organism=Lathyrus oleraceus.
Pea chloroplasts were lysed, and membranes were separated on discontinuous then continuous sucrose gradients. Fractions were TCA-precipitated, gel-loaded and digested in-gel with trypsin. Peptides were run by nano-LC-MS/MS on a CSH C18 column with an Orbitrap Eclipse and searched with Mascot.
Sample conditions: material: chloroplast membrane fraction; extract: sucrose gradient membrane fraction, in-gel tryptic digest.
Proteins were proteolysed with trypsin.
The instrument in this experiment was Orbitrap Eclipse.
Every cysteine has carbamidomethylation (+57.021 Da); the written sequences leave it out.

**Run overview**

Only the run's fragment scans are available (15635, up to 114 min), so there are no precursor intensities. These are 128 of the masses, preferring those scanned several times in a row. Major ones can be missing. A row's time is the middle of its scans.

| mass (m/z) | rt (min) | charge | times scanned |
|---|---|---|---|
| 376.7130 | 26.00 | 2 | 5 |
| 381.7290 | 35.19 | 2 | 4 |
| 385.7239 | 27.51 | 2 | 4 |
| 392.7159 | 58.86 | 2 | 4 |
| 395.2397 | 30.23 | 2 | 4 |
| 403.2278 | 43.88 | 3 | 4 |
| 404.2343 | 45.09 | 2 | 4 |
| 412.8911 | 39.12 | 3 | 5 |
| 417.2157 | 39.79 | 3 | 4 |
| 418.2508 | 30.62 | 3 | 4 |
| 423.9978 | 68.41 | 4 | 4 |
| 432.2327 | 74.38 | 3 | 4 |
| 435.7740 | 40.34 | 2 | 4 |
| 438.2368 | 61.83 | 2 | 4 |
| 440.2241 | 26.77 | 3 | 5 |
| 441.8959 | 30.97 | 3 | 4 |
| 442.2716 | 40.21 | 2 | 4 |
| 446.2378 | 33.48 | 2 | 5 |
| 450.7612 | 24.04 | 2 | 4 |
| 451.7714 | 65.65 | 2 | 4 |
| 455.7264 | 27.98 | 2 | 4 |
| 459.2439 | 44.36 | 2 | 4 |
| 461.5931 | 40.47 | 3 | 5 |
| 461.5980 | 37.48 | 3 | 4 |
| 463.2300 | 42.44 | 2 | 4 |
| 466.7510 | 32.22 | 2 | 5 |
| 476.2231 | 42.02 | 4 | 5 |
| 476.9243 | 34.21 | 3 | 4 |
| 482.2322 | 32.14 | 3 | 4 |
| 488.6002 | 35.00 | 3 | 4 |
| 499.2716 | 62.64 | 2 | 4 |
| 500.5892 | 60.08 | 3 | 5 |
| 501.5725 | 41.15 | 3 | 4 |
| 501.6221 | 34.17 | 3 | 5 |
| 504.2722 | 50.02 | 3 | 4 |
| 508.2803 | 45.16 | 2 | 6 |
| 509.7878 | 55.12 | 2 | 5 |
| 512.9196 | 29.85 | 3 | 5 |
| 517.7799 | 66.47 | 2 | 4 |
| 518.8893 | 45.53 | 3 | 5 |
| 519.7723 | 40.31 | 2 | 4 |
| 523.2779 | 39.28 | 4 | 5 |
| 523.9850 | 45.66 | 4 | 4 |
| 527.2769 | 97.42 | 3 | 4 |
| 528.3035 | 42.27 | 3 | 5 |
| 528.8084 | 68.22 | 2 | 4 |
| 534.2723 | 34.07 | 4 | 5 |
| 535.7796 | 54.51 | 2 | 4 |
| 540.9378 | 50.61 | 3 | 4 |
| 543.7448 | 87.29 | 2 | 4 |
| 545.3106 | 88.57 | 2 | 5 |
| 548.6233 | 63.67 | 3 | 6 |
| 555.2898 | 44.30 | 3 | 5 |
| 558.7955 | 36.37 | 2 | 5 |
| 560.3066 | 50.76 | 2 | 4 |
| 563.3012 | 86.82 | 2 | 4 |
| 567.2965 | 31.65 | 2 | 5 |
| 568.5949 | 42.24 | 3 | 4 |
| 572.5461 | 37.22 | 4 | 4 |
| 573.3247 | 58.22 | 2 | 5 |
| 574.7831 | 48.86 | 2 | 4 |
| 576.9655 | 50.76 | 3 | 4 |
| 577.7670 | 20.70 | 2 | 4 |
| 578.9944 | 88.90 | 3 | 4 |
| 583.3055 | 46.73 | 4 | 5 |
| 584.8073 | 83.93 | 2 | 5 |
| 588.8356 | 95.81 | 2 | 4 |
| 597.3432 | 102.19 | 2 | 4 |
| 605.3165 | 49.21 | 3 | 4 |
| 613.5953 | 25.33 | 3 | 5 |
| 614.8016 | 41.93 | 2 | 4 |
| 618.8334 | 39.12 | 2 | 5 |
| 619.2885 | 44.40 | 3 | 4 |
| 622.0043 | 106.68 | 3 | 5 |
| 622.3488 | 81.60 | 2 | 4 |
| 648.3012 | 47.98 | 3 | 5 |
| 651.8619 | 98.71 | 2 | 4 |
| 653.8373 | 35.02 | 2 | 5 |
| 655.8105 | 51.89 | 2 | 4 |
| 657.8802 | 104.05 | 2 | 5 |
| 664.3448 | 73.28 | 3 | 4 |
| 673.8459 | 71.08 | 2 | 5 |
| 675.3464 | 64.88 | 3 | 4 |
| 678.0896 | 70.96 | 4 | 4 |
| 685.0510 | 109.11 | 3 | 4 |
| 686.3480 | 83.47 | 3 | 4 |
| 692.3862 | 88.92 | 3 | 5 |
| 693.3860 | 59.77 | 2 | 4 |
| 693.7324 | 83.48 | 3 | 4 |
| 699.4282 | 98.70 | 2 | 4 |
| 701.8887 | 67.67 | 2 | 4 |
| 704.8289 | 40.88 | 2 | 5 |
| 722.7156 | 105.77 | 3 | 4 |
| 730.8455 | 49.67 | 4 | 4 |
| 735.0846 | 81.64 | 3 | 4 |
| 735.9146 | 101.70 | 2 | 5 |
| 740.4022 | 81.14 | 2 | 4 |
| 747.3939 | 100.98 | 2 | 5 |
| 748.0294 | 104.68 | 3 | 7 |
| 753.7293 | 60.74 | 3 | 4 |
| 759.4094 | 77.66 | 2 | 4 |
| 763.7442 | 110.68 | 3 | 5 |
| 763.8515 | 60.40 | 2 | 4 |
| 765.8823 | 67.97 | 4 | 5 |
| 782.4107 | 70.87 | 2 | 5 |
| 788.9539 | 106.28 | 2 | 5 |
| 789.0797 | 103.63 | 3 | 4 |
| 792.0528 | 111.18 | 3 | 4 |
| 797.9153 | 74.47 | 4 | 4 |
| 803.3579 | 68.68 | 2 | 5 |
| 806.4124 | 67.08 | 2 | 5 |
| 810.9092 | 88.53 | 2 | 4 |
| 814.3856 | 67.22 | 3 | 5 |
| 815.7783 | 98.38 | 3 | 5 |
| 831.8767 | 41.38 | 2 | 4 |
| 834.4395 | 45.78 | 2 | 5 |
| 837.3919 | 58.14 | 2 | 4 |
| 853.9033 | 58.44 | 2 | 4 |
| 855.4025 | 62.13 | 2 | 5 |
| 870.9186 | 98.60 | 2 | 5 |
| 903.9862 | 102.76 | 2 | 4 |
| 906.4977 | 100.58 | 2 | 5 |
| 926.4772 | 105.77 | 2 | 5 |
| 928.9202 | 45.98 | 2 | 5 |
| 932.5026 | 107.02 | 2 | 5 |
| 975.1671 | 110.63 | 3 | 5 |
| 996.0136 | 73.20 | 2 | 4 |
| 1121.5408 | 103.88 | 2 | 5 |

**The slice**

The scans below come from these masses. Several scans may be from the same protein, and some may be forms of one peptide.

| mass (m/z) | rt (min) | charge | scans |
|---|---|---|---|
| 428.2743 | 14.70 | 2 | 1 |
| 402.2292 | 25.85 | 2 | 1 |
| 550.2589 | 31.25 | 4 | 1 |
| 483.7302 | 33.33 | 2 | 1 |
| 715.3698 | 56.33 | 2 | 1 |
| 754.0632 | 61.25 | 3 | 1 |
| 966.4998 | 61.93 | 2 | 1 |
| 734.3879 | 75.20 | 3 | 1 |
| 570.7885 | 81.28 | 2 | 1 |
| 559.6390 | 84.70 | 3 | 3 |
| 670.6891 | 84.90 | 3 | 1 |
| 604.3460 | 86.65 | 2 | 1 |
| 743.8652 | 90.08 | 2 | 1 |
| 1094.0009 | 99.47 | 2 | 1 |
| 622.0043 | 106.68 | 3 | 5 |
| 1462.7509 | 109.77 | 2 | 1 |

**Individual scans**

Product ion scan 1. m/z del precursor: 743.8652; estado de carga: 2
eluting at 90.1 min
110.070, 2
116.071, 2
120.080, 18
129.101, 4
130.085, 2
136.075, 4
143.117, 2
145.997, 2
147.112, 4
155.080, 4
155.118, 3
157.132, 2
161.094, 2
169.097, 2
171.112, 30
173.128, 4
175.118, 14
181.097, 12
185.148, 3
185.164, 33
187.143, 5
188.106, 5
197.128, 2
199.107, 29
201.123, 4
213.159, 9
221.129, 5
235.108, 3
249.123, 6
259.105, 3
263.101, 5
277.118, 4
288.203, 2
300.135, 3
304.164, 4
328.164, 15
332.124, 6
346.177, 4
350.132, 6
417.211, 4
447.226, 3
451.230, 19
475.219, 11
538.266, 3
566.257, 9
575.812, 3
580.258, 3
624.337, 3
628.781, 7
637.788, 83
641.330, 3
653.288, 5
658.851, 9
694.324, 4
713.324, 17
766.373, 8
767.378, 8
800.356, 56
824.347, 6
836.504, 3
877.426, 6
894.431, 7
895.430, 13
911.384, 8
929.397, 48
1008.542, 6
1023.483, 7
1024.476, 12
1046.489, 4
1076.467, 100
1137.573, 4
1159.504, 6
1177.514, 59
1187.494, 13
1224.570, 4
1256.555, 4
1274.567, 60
Matches:
1. VLPTFESFDFER (prob. 0.99)
Peak assignments:
- F immonium, 120.080
- internal-PT-CO, 171.112
- y1, 175.118
- internal-PT-H2O, 181.097
- a2, 185.164
- internal-PT, 199.107
- b2, 213.159
- internal-TF-CO, 221.129
- internal-SF, 235.108
- internal-TF, 249.123
- internal-FE-H2O, 259.105
- internal-FD, 263.101
- internal-FE, 277.118
- y2, 304.164
- internal-PTF-H2O, 328.164
- internal-SFD-H2O, 332.124
- internal-PTF, 346.177
- internal-SFD, 350.132
- y3, 451.230
- internal-PTFE, 475.219
- y4, 566.257
- y9-H2O²⁺, 580.258
- y10-H2O²⁺, 628.781
- y10²⁺, 637.788
- y11²⁺, 694.324
- y5, 713.324
- y6, 800.356
- y7-H2O, 911.384
- y7, 929.397
- y8, 1076.467
- y9-H2O, 1159.504
- y9, 1177.514
- y10-H2O, 1256.555
- y10, 1274.567

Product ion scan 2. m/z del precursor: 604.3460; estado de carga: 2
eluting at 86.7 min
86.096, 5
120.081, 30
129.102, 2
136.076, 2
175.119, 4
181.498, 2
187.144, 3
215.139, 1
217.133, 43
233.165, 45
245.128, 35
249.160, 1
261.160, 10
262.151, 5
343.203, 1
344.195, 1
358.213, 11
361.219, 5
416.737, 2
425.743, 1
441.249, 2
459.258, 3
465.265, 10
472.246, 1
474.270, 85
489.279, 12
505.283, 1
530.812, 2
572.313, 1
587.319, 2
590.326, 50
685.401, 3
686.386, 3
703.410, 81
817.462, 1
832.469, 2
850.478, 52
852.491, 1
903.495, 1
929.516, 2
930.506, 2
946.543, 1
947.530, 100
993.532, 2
Matches:
1. FLPFLTQVSR (prob. 0.99)
Peak assignments:
- L/I immonium, 86.096
- F immonium, 120.081
- y1, 175.119
- internal-LT-CO, 187.144
- internal-LT, 215.139
- internal-PF-CO, 217.133
- a2, 233.165
- internal-PF, 245.128
- b2, 261.160
- y2, 262.151
- y3-NH3, 344.195
- b3, 358.213
- y3, 361.219
- y7-H2O²⁺, 416.737
- y7²⁺, 425.743
- internal-PFLT, 459.258
- y8-H2O²⁺, 465.265
- y8²⁺, 474.270
- y4, 489.279
- b4, 505.283
- y9²⁺, 530.812
- y5-H2O, 572.313
- internal-PFLTQ, 587.319
- y5, 590.326
- y6-H2O, 685.401
- y6-NH3, 686.386
- y6, 703.410
- y7-H2O, 832.469
- y7, 850.478
- b8-NH3, 929.516
- y8-NH3, 930.506
- b8, 946.543
- y8, 947.530

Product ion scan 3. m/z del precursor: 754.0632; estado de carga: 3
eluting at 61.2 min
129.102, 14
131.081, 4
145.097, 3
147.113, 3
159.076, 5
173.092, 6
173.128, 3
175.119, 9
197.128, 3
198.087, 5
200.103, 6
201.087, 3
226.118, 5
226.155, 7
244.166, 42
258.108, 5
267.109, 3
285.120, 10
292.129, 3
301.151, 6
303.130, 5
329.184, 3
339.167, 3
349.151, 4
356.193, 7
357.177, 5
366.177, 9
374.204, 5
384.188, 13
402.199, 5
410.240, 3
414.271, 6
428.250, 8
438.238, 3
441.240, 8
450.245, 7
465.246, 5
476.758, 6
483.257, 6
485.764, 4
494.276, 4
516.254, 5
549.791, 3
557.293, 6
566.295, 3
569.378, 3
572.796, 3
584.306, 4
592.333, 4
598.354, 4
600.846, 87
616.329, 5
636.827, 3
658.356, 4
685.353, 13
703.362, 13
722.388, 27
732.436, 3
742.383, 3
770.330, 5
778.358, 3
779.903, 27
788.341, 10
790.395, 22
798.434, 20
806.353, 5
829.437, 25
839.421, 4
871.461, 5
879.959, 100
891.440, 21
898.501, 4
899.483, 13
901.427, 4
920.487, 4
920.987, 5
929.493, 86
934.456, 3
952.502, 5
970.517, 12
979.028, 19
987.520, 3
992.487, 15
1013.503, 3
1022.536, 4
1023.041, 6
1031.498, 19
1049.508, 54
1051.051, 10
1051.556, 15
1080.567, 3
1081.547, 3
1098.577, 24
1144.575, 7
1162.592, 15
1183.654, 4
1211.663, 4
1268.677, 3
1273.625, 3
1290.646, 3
Matches:
1. AEKVEQITAQLGTTSSSDGIPK (prob. 0.99)
Peak assignments:
- y1-H2O, 129.102
- y1, 147.113
- a2, 173.092
- b2, 201.087
- y2-H2O, 226.155
- y2, 244.166
- internal-TAQ, 301.151
- b3, 329.184
- internal-VEQ-H2O, 339.167
- internal-VEQ, 357.177
- b4-H2O, 410.240
- y4, 414.271
- b4, 428.250
- b8-H2O²⁺, 441.240
- b8²⁺, 450.245
- b9-H2O²⁺, 476.758
- b9²⁺, 485.764
- y11-H2O²⁺, 516.254
- b10²⁺, 549.791
- b5, 557.293
- y12-H2O²⁺, 572.796
- y6, 616.329
- y13-H2O²⁺, 636.827
- b6, 685.353
- y7, 703.362
- y16-NH3²⁺, 779.903
- y8, 790.395
- b7, 798.434
- y9, 891.440
- b8, 899.483
- b9-H2O, 952.502
- b9, 970.517
- y10, 992.487
- y11-H2O, 1031.498
- y11, 1049.508
- b10-H2O, 1080.567
- b10-NH3, 1081.547
- b10, 1098.577
- y12-H2O, 1144.575
- y12, 1162.592
- b11, 1211.663
- b12, 1268.677
- y13-NH3, 1273.625
- y13, 1290.646

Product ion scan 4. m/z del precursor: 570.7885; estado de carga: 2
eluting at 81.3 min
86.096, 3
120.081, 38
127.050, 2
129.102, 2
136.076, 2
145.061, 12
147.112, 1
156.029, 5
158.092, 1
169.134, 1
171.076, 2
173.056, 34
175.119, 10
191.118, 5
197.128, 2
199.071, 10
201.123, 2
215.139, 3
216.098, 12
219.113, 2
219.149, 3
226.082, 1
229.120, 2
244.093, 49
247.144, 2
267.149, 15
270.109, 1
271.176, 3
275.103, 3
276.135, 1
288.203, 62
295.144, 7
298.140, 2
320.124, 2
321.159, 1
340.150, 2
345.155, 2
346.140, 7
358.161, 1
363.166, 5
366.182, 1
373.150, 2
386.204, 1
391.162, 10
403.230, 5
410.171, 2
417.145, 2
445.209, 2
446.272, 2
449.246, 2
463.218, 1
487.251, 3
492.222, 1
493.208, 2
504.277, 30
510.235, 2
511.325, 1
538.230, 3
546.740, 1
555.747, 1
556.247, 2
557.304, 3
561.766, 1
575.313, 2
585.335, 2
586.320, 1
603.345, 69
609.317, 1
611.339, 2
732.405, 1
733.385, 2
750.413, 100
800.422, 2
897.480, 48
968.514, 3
Matches:
1. DGAFFVTDLR (prob. 0.99)
Peak assignments:
- L/I immonium, 86.096
- F immonium, 120.081
- a2, 145.061
- y1-NH3, 158.092
- b2, 173.056
- y1, 175.119
- internal-AF-CO, 191.118
- internal-VT, 201.123
- a3, 216.098
- internal-AF, 219.113
- internal-FV-CO, 219.149
- b3-H2O, 226.082
- internal-DL, 229.120
- b3, 244.093
- internal-FV, 247.144
- internal-FF-CO, 267.149
- y2-NH3, 271.176
- internal-GAF, 276.135
- y2, 288.203
- internal-FF, 295.144
- a4, 363.166
- internal-AFF, 366.182
- b4-H2O, 373.150
- y3-NH3, 386.204
- b4, 391.162
- y3, 403.230
- y7²⁺, 449.246
- internal-FVTD, 463.218
- y4-NH3, 487.251
- y4, 504.277
- a5, 510.235
- b5, 538.230
- y5-H2O, 585.335
- y5-NH3, 586.320
- y5, 603.345
- y6-H2O, 732.405
- y6-NH3, 733.385
- y6, 750.413
- y7, 897.480
- y8, 968.514

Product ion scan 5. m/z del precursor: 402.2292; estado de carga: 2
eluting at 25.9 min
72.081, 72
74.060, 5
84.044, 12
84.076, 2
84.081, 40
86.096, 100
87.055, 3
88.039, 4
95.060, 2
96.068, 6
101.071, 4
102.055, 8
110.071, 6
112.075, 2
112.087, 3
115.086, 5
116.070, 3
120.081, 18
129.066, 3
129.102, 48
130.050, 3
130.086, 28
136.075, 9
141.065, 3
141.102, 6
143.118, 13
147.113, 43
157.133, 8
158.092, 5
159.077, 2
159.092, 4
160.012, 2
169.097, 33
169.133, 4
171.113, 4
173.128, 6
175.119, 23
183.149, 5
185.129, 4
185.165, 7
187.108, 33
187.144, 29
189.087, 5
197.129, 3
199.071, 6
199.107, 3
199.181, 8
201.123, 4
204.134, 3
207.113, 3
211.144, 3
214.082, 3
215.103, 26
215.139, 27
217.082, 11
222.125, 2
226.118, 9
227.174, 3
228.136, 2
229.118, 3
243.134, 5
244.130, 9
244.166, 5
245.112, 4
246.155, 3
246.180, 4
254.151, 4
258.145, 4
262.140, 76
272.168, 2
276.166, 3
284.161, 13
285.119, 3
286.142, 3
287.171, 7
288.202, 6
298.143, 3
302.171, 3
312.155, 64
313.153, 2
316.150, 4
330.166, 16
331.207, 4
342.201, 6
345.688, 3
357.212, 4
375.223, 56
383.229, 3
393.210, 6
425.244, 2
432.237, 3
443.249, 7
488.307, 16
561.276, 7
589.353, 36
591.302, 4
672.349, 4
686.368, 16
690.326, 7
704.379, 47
Matches:
1. VDTLIDK (prob. 0.99)
Peak assignments:
- V immonium, 72.081
- T immonium, 74.060
- K-NH3 immonium, 84.081
- L/I immonium, 86.096
- D immonium, 88.039
- y1-H2O, 129.102
- y1-NH3, 130.086
- y1, 147.113
- a2, 187.108
- internal-TL-CO, 187.144
- internal-DT-CO, 189.087
- internal-TL-H2O, 197.129
- internal-DT-H2O, 199.071
- internal-LI-CO, 199.181
- internal-ID-CO, 201.123
- b2, 215.103
- internal-TL, 215.139
- internal-DT, 217.082
- internal-LI, 227.174
- internal-ID, 229.118
- y2-H2O, 244.130
- y2-NH3, 245.112
- y2, 262.140
- internal-DTL-H2O, 312.155
- b3, 316.150
- internal-DTL, 330.166
- internal-LID, 342.201
- y3-H2O, 357.212
- y3, 375.223
- internal-DTLI, 443.249
- y4, 488.307
- y5, 589.353
- y6-H2O, 686.368
- y6, 704.379

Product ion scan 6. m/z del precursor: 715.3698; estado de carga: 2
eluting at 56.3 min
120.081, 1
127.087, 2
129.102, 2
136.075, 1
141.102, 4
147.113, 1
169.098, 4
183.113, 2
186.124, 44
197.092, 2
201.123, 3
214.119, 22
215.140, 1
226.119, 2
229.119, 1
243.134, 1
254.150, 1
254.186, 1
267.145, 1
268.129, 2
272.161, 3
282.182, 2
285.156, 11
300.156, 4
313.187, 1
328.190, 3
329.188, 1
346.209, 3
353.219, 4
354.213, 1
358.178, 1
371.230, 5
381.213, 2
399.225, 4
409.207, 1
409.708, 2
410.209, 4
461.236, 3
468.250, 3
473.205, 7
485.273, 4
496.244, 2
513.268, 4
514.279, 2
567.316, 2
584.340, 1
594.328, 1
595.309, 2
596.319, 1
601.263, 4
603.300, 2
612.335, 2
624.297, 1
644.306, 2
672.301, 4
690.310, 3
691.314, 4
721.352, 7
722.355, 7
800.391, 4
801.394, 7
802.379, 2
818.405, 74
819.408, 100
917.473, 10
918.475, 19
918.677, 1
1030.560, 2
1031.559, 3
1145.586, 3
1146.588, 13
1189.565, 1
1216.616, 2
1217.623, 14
Matches:
1. NVAN(deam)LVPPYDQAK (prob. 0.99)
Peak assignments:
- y1-H2O, 129.102
- Y immonium, 136.075
- y1, 147.113
- a2, 186.124
- b2-NH3, 197.092
- y2-NH3, 201.123
- b2, 214.119
- internal-N(deam)L, 229.119
- b3-H2O, 267.145
- b3-NH3, 268.129
- b3, 285.156
- internal-AN(deam)L, 300.156
- y3, 346.209
- internal-PPY, 358.178
- internal-VAN(deam)L, 399.225
- y7²⁺, 409.708
- y4, 461.236
- internal-PPYD, 473.205
- a5, 485.273
- b5-NH3, 496.244
- b5, 513.268
- a6, 584.340
- b6-H2O, 594.328
- b6-NH3, 595.309
- internal-PPYDQ, 601.263
- b6, 612.335
- y5, 624.297
- internal-PPYDQA, 672.301
- y6, 721.352
- y7-H2O, 800.391
- y7, 818.405
- y8, 917.473
- y9, 1030.560
- y10, 1145.586
- y11, 1216.616

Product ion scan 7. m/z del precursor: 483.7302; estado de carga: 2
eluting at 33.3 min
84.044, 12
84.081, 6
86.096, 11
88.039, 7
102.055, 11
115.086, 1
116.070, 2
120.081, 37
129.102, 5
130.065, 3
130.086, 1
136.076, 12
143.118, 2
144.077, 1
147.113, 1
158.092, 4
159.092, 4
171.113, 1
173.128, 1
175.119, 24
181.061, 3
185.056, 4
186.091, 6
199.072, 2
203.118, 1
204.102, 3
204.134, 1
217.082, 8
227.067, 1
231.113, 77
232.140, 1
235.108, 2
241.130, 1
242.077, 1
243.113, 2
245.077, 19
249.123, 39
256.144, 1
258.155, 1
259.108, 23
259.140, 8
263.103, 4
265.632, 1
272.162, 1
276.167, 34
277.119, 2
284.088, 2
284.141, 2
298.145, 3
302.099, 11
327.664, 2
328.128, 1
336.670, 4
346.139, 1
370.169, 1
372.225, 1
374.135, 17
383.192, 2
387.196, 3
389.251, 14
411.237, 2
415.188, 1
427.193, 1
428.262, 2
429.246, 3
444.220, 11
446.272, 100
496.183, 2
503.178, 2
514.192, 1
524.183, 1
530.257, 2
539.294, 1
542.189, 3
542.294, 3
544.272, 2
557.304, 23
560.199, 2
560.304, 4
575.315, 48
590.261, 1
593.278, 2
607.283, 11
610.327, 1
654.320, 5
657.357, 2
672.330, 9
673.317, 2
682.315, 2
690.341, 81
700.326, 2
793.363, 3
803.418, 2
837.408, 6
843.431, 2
Matches:
1. EFDEGLTR (prob. 0.99)
Peak assignments:
- E-H2O immonium, 84.044
- L/I immonium, 86.096
- D immonium, 88.039
- a1, 102.055
- F immonium, 120.081
- internal-GL-CO, 143.118
- y1-NH3, 158.092
- internal-GL, 171.113
- y1, 175.119
- internal-DE-CO, 217.082
- internal-DE-H2O, 227.067
- internal-FD-CO, 235.108
- internal-DE, 245.077
- a2, 249.123
- y2-H2O, 258.155
- b2-H2O, 259.108
- y2-NH3, 259.140
- internal-FD, 263.103
- internal-GLT, 272.162
- y2, 276.167
- b2, 277.119
- internal-DEG-H2O, 284.088
- internal-DEG, 302.099
- y6-H2O²⁺, 336.670
- y3-NH3, 372.225
- b3-H2O, 374.135
- y3, 389.251
- y4-H2O, 428.262
- y4-NH3, 429.246
- y4, 446.272
- b4-H2O, 503.178
- y5-H2O, 557.304
- b5-H2O, 560.199
- y5, 575.315
- y6-H2O, 672.330
- y6-NH3, 673.317
- y6, 690.341
- y7, 837.408

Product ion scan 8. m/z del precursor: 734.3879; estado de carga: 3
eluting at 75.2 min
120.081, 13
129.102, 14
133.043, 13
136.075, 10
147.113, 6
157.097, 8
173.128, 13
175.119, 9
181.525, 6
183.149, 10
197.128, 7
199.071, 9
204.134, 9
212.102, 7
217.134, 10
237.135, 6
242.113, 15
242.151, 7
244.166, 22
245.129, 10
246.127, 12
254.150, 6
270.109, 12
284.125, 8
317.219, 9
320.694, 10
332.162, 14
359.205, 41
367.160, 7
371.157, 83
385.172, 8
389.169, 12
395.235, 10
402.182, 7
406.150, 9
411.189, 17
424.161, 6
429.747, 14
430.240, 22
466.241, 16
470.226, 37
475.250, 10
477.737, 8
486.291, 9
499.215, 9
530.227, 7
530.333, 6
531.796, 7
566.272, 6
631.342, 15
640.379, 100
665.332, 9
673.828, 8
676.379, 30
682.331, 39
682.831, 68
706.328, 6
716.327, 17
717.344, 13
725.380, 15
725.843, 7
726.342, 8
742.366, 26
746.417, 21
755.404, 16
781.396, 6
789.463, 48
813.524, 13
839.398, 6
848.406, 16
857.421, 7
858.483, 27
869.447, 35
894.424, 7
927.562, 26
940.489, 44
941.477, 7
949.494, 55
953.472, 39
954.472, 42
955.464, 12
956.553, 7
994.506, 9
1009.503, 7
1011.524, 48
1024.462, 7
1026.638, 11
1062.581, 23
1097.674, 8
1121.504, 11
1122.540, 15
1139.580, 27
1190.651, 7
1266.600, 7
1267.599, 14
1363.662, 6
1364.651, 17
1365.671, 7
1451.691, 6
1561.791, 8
Matches:
1. HVQTPLLCIQAANDPIAPSR (prob. 0.99)
Peak assignments:
- C(cam) immonium, 133.043
- y1, 175.119
- b2, 237.135
- y2-NH3, 245.129
- y6²⁺, 320.694
- y3, 359.205
- b7²⁺, 395.235
- internal-CIQ, 402.182
- y4, 430.240
- b4, 466.241
- b8²⁺, 475.250
- b9²⁺, 531.796
- b11²⁺, 631.342
- y6, 640.379
- b6, 676.379
- y7, 755.404
- b14²⁺, 781.396
- b7, 789.463
- y8, 869.447
- y9, 940.489
- b8, 949.494
- y10-NH3, 994.506
- y10, 1011.524
- b9, 1062.581
- y11, 1139.580
- b14, 1561.791

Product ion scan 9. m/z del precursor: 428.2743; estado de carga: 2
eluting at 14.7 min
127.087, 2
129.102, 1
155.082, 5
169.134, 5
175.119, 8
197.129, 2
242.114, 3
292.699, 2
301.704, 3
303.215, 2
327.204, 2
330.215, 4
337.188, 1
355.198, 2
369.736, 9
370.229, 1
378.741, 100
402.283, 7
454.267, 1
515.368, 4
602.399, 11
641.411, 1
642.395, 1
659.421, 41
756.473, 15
Matches:
1. VPGSIVKR (prob. 0.99)
Peak assignments:
- internal-PG-CO, 127.087
- internal-PG, 155.082
- a2, 169.134
- y1, 175.119
- b2, 197.129
- internal-PGS, 242.114
- y5-H2O²⁺, 292.699
- y5²⁺, 301.704
- y2, 303.215
- y6²⁺, 330.215
- internal-PGSI, 355.198
- y7-H2O²⁺, 369.736
- y7-NH3²⁺, 370.229
- y7²⁺, 378.741
- y3, 402.283
- b5, 454.267
- y4, 515.368
- y5, 602.399
- y6-H2O, 641.411
- y6-NH3, 642.395
- y6, 659.421
- y7, 756.473

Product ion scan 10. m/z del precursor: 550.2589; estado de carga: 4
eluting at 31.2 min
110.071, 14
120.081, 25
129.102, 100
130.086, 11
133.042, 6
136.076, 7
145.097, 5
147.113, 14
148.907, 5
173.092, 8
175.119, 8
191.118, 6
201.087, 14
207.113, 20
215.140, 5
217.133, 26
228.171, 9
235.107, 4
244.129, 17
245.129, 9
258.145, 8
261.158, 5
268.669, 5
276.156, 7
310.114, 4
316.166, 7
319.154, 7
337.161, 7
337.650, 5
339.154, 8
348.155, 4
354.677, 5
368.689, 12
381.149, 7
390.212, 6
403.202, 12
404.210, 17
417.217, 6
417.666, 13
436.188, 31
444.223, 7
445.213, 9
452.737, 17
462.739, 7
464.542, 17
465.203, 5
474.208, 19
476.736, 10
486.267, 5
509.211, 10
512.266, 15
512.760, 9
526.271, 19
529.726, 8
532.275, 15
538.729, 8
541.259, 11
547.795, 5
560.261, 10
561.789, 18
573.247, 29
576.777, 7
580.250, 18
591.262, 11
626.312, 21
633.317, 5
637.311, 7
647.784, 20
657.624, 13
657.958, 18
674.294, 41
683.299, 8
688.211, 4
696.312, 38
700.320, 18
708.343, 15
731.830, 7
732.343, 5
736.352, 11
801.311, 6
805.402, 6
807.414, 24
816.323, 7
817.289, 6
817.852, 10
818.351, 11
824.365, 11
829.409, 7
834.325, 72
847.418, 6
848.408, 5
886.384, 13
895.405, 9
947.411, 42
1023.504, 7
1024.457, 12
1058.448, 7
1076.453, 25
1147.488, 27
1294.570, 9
Matches:
1. VKAQHGDAPFAELCTHCEK (prob. 0.99)
Peak assignments:
- H immonium, 110.071
- F immonium, 120.081
- y1-H2O, 129.102
- y1-NH3, 130.086
- C(cam) immonium, 133.042
- y1, 147.113
- internal-AE-CO, 173.092
- internal-AE, 201.087
- internal-PF-CO, 217.133
- b2, 228.171
- internal-PF, 245.129
- y2-H2O, 258.145
- y2, 276.156
- internal-HGD, 310.114
- internal-APF, 316.166
- internal-AQH, 337.161
- y5²⁺, 337.650
- internal-FAE, 348.155
- b7²⁺, 368.689
- b8²⁺, 404.210
- y6²⁺, 417.666
- y3, 436.188
- b9-NH3²⁺, 444.223
- internal-PFAE, 445.213
- b9²⁺, 452.737
- y11³⁺, 464.542
- y7-H2O²⁺, 465.203
- y7²⁺, 474.208
- b10²⁺, 526.271
- y8-H2O²⁺, 529.726
- y8²⁺, 538.729
- b11²⁺, 561.789
- y4, 573.247
- y15³⁺, 591.262
- b12²⁺, 626.312
- y10²⁺, 647.784
- y17³⁺, 657.624
- y17³⁺ M+1, 657.958
- y5, 674.294
- y11²⁺, 696.312
- y18³⁺, 700.320
- y12²⁺, 731.830
- b8, 807.414
- y14²⁺, 817.852
- y14²⁺ M+1, 818.351
- y6, 834.325
- y15²⁺, 886.384
- y7, 947.411
- y8-H2O, 1058.448
- y8, 1076.453
- y9, 1147.488
- y10, 1294.570

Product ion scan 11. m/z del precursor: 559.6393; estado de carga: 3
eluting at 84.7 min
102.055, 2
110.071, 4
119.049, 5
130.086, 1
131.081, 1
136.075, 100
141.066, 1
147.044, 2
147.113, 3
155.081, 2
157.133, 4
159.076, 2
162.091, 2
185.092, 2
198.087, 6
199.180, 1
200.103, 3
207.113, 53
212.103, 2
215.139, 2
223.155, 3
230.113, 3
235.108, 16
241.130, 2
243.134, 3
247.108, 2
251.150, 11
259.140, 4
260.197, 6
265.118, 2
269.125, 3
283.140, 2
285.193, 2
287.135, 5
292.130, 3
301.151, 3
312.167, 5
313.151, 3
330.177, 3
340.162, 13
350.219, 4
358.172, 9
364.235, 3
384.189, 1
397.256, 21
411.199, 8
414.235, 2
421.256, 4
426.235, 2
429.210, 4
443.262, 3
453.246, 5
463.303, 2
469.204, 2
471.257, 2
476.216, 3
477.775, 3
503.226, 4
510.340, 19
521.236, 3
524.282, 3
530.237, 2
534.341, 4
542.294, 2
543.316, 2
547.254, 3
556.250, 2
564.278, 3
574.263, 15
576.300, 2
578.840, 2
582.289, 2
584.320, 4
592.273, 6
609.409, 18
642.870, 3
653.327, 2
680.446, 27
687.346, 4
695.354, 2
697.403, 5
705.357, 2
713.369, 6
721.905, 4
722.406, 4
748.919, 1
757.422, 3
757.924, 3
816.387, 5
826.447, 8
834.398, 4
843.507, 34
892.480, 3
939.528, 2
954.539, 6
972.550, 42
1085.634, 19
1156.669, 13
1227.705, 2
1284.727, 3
Matches:
1. YAGTGAAIEYAVLHLK (prob. 0.99)
Peak assignments:
- E immonium, 102.055
- H immonium, 110.071
- y1-NH3, 130.086
- internal-GT-CO, 131.081
- Y immonium, 136.075
- internal-GT-H2O, 141.066
- y1, 147.113
- internal-GT, 159.076
- internal-GAA, 200.103
- a2, 207.113
- internal-AGT-H2O, 212.103
- internal-IE-CO, 215.139
- internal-LH-CO, 223.155
- internal-AGT, 230.113
- b2, 235.108
- internal-IE, 243.134
- internal-LH, 251.150
- y2, 260.197
- internal-AGTG, 287.135
- b3, 292.130
- internal-TGAA, 301.151
- internal-VLH, 350.219
- internal-LHL, 364.235
- y3, 397.256
- internal-AVLH, 421.256
- internal-VLHL, 463.303
- y8-H2O²⁺, 477.775
- b6-H2O, 503.226
- y4, 510.340
- b6, 521.236
- y9²⁺, 543.316
- a7, 564.278
- b7-H2O, 574.263
- y10²⁺, 578.840
- b7, 592.273
- y5, 609.409
- y12²⁺, 642.870
- y6, 680.446
- b8-H2O, 687.346
- b8, 705.357
- y14²⁺, 721.905
- y14²⁺ M+1, 722.406
- y15²⁺, 757.422
- y15²⁺ M+1, 757.924
- b9-H2O, 816.387
- b9, 834.398
- y7, 843.507
- y8-H2O, 954.539
- y8, 972.550
- y9, 1085.634
- y10, 1156.669
- y11, 1227.705
- y12, 1284.727

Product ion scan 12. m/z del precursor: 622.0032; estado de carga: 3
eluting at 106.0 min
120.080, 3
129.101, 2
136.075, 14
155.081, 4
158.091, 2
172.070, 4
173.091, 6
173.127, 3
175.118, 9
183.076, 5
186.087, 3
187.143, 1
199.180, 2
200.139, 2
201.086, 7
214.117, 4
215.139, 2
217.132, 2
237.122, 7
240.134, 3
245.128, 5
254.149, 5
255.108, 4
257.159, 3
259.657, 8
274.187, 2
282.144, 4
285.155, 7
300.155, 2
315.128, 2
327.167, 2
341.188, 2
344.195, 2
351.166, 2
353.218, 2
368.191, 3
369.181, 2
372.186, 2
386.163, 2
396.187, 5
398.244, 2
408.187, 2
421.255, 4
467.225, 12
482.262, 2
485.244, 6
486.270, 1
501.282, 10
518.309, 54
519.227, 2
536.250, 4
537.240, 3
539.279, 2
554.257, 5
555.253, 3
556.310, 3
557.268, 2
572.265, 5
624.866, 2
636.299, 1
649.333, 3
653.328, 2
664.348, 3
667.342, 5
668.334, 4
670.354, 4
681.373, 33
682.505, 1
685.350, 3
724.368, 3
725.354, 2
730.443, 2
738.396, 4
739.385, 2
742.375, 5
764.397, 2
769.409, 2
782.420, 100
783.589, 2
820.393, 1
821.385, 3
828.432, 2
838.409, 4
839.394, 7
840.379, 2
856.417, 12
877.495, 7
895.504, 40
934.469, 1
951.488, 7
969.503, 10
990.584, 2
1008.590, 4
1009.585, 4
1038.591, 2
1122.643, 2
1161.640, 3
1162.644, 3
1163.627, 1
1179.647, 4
Matches:
1. EAVNASLGNLLTYPFVR (prob. 0.99)
Peak assignments:
- F immonium, 120.080
- Y immonium, 136.075
- y1-NH3, 158.091
- internal-GN, 172.070
- a2, 173.091
- y1, 175.118
- b2-H2O, 183.076
- internal-NA, 186.087
- internal-LT-CO, 187.143
- b2, 201.086
- internal-VN, 214.117
- internal-LT, 215.139
- internal-PF-CO, 217.132
- internal-PF, 245.128
- y2-NH3, 257.159
- y4²⁺, 259.657
- y2, 274.187
- b3-H2O, 282.144
- internal-AVN, 285.155
- b3, 300.155
- y5²⁺, 341.188
- internal-PFV, 344.195
- internal-VNAS, 372.186
- b4-H2O, 396.187
- y3, 421.255
- b5-H2O, 467.225
- b5, 485.244
- y4-NH3, 501.282
- y4, 518.309
- b6-H2O, 554.257
- b6, 572.265
- y5-NH3, 664.348
- b7-H2O, 667.342
- b7-NH3, 668.334
- y5, 681.373
- b7, 685.350
- b8-H2O, 724.368
- b8-NH3, 725.354
- b8, 742.375
- y6-H2O, 764.397
- y6, 782.420
- b9-H2O, 838.409
- b9-NH3, 839.394
- b9, 856.417
- y7-H2O, 877.495
- y7, 895.504
- b10-H2O, 951.488
- b10, 969.503
- y8-H2O, 990.584
- y8, 1008.590
- y8 M+1, 1009.585
- y9, 1122.643
- y10-H2O, 1161.640
- y10-NH3, 1162.644
- y10, 1179.647

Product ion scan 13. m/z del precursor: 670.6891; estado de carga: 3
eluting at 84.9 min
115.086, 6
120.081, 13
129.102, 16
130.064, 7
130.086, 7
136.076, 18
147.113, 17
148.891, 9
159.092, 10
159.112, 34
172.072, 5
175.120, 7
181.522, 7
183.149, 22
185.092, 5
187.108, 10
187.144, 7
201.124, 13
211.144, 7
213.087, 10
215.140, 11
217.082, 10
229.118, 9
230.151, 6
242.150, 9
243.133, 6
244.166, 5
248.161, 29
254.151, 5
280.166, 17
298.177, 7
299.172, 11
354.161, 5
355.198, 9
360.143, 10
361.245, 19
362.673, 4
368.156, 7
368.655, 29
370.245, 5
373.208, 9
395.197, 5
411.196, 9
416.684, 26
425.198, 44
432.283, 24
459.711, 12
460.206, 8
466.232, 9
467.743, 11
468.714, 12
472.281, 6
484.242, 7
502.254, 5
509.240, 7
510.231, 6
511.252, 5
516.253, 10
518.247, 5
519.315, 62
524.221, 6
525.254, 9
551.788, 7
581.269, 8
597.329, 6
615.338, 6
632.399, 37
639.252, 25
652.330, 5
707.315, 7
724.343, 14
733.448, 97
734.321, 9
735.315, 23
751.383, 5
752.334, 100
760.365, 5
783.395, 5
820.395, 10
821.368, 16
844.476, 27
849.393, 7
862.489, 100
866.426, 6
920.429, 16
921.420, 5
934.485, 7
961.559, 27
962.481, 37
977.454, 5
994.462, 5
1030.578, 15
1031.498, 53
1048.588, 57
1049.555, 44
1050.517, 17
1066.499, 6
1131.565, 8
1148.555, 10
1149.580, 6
Matches:
1. GNAGSHDLPISVETLSALTK (prob. 0.99)
Peak assignments:
- y1-H2O, 129.102
- y1-NH3, 130.086
- y1, 147.113
- internal-SV-CO, 159.112
- b2, 172.072
- internal-LP-CO, 183.149
- internal-SV, 187.108
- internal-TL-CO, 187.144
- internal-IS, 201.124
- internal-LP, 211.144
- internal-TL, 215.140
- internal-DL, 229.118
- y2-H2O, 230.151
- y2, 248.161
- internal-PIS-H2O, 280.166
- internal-PIS, 298.177
- y3, 361.245
- b8-NH3²⁺, 368.156
- internal-TLSA, 373.208
- b9-NH3²⁺, 416.684
- b9²⁺, 425.198
- y4, 432.283
- y9-H2O²⁺, 472.281
- b11-H2O²⁺, 516.253
- y5, 519.315
- b6, 524.221
- b11²⁺, 525.254
- y6, 632.399
- b7, 639.252
- a8, 724.343
- y7, 733.448
- b8-H2O, 734.321
- b8-NH3, 735.315
- b8, 752.334
- y8-H2O, 844.476
- b9, 849.393
- y8, 862.489
- y9, 961.559
- b10, 962.481
- y10-H2O, 1030.578
- b11-H2O, 1031.498
- y10, 1048.588

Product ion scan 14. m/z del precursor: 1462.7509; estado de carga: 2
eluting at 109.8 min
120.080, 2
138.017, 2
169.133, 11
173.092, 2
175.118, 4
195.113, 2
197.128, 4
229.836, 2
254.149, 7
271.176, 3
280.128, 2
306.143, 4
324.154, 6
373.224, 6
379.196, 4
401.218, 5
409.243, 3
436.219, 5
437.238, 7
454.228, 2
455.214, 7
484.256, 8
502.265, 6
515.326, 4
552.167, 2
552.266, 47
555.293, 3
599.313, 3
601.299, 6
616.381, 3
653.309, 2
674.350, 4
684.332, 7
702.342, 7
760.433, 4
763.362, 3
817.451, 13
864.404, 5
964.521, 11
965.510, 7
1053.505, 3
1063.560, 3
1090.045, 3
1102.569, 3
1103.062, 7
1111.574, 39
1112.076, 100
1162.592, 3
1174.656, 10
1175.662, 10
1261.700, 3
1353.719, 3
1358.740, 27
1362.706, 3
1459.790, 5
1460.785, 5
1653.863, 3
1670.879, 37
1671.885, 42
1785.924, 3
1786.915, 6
Matches: unknown

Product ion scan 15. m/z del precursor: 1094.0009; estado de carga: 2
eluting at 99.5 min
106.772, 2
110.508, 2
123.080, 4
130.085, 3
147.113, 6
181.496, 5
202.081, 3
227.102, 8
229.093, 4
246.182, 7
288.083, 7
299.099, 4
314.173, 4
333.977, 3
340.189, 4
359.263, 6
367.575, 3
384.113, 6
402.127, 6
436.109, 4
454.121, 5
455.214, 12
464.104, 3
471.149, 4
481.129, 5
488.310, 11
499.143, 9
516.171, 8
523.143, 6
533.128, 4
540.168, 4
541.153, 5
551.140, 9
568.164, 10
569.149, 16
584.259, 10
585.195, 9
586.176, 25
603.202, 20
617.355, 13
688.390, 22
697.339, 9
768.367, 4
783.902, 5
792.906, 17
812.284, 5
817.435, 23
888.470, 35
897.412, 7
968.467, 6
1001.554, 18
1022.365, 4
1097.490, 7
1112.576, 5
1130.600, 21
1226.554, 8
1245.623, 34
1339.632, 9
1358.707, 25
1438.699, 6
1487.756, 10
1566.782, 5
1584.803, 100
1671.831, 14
Matches:
1. N(deam)GDNNSPELDELAEAEELVK (prob. 0.95)
Peak assignments:
- y1-NH3, 130.085
- y1, 147.113
- internal-NS, 202.081
- internal-PE, 227.102
- internal-NN, 229.093
- y2, 246.182
- b3, 288.083
- internal-ELA, 314.173
- internal-PEL, 340.189
- y3, 359.263
- b4-H2O, 384.113
- b4, 402.127
- internal-PELD, 455.214
- y4, 488.310
- b5-NH3, 499.143
- b5, 516.171
- internal-PELDE, 584.259
- b6-H2O, 585.195
- b6-NH3, 586.176
- b6, 603.202
- y5, 617.355
- y6, 688.390
- internal-PELDEL, 697.339
- y14-H2O²⁺, 783.902
- y14²⁺, 792.906
- y7, 817.435
- y8, 888.470
- y9, 1001.554
- y10, 1130.600
- y11, 1245.623
- y12, 1358.707
- y13, 1487.756
- y14-H2O, 1566.782
- y14, 1584.803
- y15, 1671.831

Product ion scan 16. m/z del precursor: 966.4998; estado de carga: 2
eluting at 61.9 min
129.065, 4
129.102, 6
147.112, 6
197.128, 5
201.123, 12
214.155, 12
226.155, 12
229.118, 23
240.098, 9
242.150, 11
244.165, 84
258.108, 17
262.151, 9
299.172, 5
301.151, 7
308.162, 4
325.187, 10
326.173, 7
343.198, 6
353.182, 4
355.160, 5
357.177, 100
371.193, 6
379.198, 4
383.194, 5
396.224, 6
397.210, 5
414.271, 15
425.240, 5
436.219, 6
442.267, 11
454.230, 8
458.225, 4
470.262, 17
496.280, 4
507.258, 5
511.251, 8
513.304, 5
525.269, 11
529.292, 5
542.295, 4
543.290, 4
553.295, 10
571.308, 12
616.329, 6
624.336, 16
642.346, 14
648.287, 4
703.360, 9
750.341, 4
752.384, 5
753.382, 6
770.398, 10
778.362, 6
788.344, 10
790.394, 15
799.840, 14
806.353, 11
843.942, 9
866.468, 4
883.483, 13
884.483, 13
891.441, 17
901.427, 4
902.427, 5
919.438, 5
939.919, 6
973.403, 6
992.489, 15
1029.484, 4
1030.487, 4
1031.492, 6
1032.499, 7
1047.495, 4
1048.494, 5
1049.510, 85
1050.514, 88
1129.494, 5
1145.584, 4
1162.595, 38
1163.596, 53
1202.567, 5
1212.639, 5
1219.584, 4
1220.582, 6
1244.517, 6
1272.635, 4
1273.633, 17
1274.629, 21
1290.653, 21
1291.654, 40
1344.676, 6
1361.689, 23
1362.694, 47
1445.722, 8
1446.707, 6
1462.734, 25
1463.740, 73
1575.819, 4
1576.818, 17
Relative to scan 3, the neutral mass is about 328.18 Da lighter. The peaks in common include scan 3's y6, y7, y8, y9, y10, y11, y12 and y13. Shifted by that mass: that scan's b6 to 357.177 (b3 here), b7 to 470.262 (b4 here), b8 to 571.308 (b5 here), b9 to 642.346 (b6 here), b10 to 770.398 (b7 here).
Matches:
1. VEQITAQLGTTSSSDGIPK (prob. 0.99)
Peak assignments:
- y1-H2O, 129.102
- y1, 147.112
- a2, 201.123
- internal-QI-CO, 214.155
- y2-H2O, 226.155
- b2, 229.118
- internal-EQ-H2O, 240.098
- internal-QI, 242.150
- y2, 244.165
- internal-EQ, 258.108
- internal-QLG, 299.172
- internal-TAQ, 301.151
- internal-QIT-H2O, 325.187
- internal-QIT, 343.198
- internal-EQI-H2O, 353.182
- b3, 357.177
- internal-EQI, 371.193
- internal-DGIP, 383.194
- y4, 414.271
- a4, 442.267
- b4, 470.262
- b5-H2O, 553.295
- b5, 571.308
- y6, 616.329
- b6-H2O, 624.336
- b6, 642.346
- y7, 703.360
- b7-NH3, 753.382
- b7, 770.398
- y8, 790.394
- b8-NH3, 866.468
- b8, 883.483
- b8 M+1, 884.483
- y9, 891.441
- y10, 992.489
- y11-H2O, 1031.492
- y11-H2O M+1, 1032.499
- y11, 1049.510
- y11 M+1, 1050.514
- y12, 1162.595
- y12 M+1, 1163.596
- y13-H2O, 1272.635
- y13-NH3, 1273.633
- y13-NH3 M+1, 1274.629
- y13, 1290.653
- y14, 1361.689
- y15-NH3, 1445.722
- y15, 1462.734
- y16, 1575.819

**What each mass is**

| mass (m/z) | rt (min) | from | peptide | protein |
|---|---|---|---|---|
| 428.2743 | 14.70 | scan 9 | VPGSIVKR | Protein RETICULATA-RELATED 4 (A0A9D5A168) |
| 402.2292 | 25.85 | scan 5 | VDTLIDK | Transaldolase (A0A9D5B6T3) |
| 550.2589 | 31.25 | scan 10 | VKAQHGDAPFAELCTHCEK | Carbonic anhydrase, chloroplastic (P17067) |
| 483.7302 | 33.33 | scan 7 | EFDEGLTR | Embryogenesis-associated protein emb8 (A0A9D4VTU9) |
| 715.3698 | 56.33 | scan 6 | NVAN(deam)LVPPYDQAK | Carbonic anhydrase, chloroplastic (P17067) |
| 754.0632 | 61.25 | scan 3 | AEKVEQITAQLGTTSSSDGIPK | Carbonic anhydrase, chloroplastic (P17067) |
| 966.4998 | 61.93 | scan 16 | VEQITAQLGTTSSSDGIPK | Carbonic anhydrase, chloroplastic (P17067) |
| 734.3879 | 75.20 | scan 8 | HVQTPLLCIQAANDPIAPSR | Embryogenesis-associated protein emb8 (A0A9D4VTU9) |
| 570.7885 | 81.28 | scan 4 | DGAFFVTDLR | Zeaxanthin epoxidase, chloroplastic (A0A9D4XFT2) |
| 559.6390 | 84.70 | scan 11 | YAGTGAAIEYAVLHLK | Carbonic anhydrase, chloroplastic (P17067) |
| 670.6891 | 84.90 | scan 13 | GNAGSHDLPISVETLSALTK | D-glycerate 3-kinase, chloroplastic (A0A9D4X5U6) |
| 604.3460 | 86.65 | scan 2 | FLPFLTQVSR | Embryogenesis-associated protein emb8 (A0A9D4VTU9) |
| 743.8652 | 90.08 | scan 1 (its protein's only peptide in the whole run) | VLPTFESFDFER | Uncharacterized protein (A0A9D4XL04) (rests on one peptide) |
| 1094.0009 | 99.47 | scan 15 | N(deam)GDNNSPELDELAEAEELVK | GDT1 family protein (A0A9D4W3E5) |
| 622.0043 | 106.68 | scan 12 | EAVNASLGNLLTYPFVR | Carbonic anhydrase, chloroplastic (P17067) |
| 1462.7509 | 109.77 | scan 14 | unknown | - |

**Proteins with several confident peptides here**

- Scans 2, 7 and 8: 3 peptides of Embryogenesis-associated protein emb8 (KIW84_075012, A0A9D4VTU9). These scans cover residues 68-77, 302-309 and 332-351 of its 427 residues.
- Scans 3, 6, 10, 11, 12 and 16: 6 peptides of Carbonic anhydrase, chloroplastic (P17067). These scans cover residues 96-117, 182-210 and 256-291 of its 328 residues.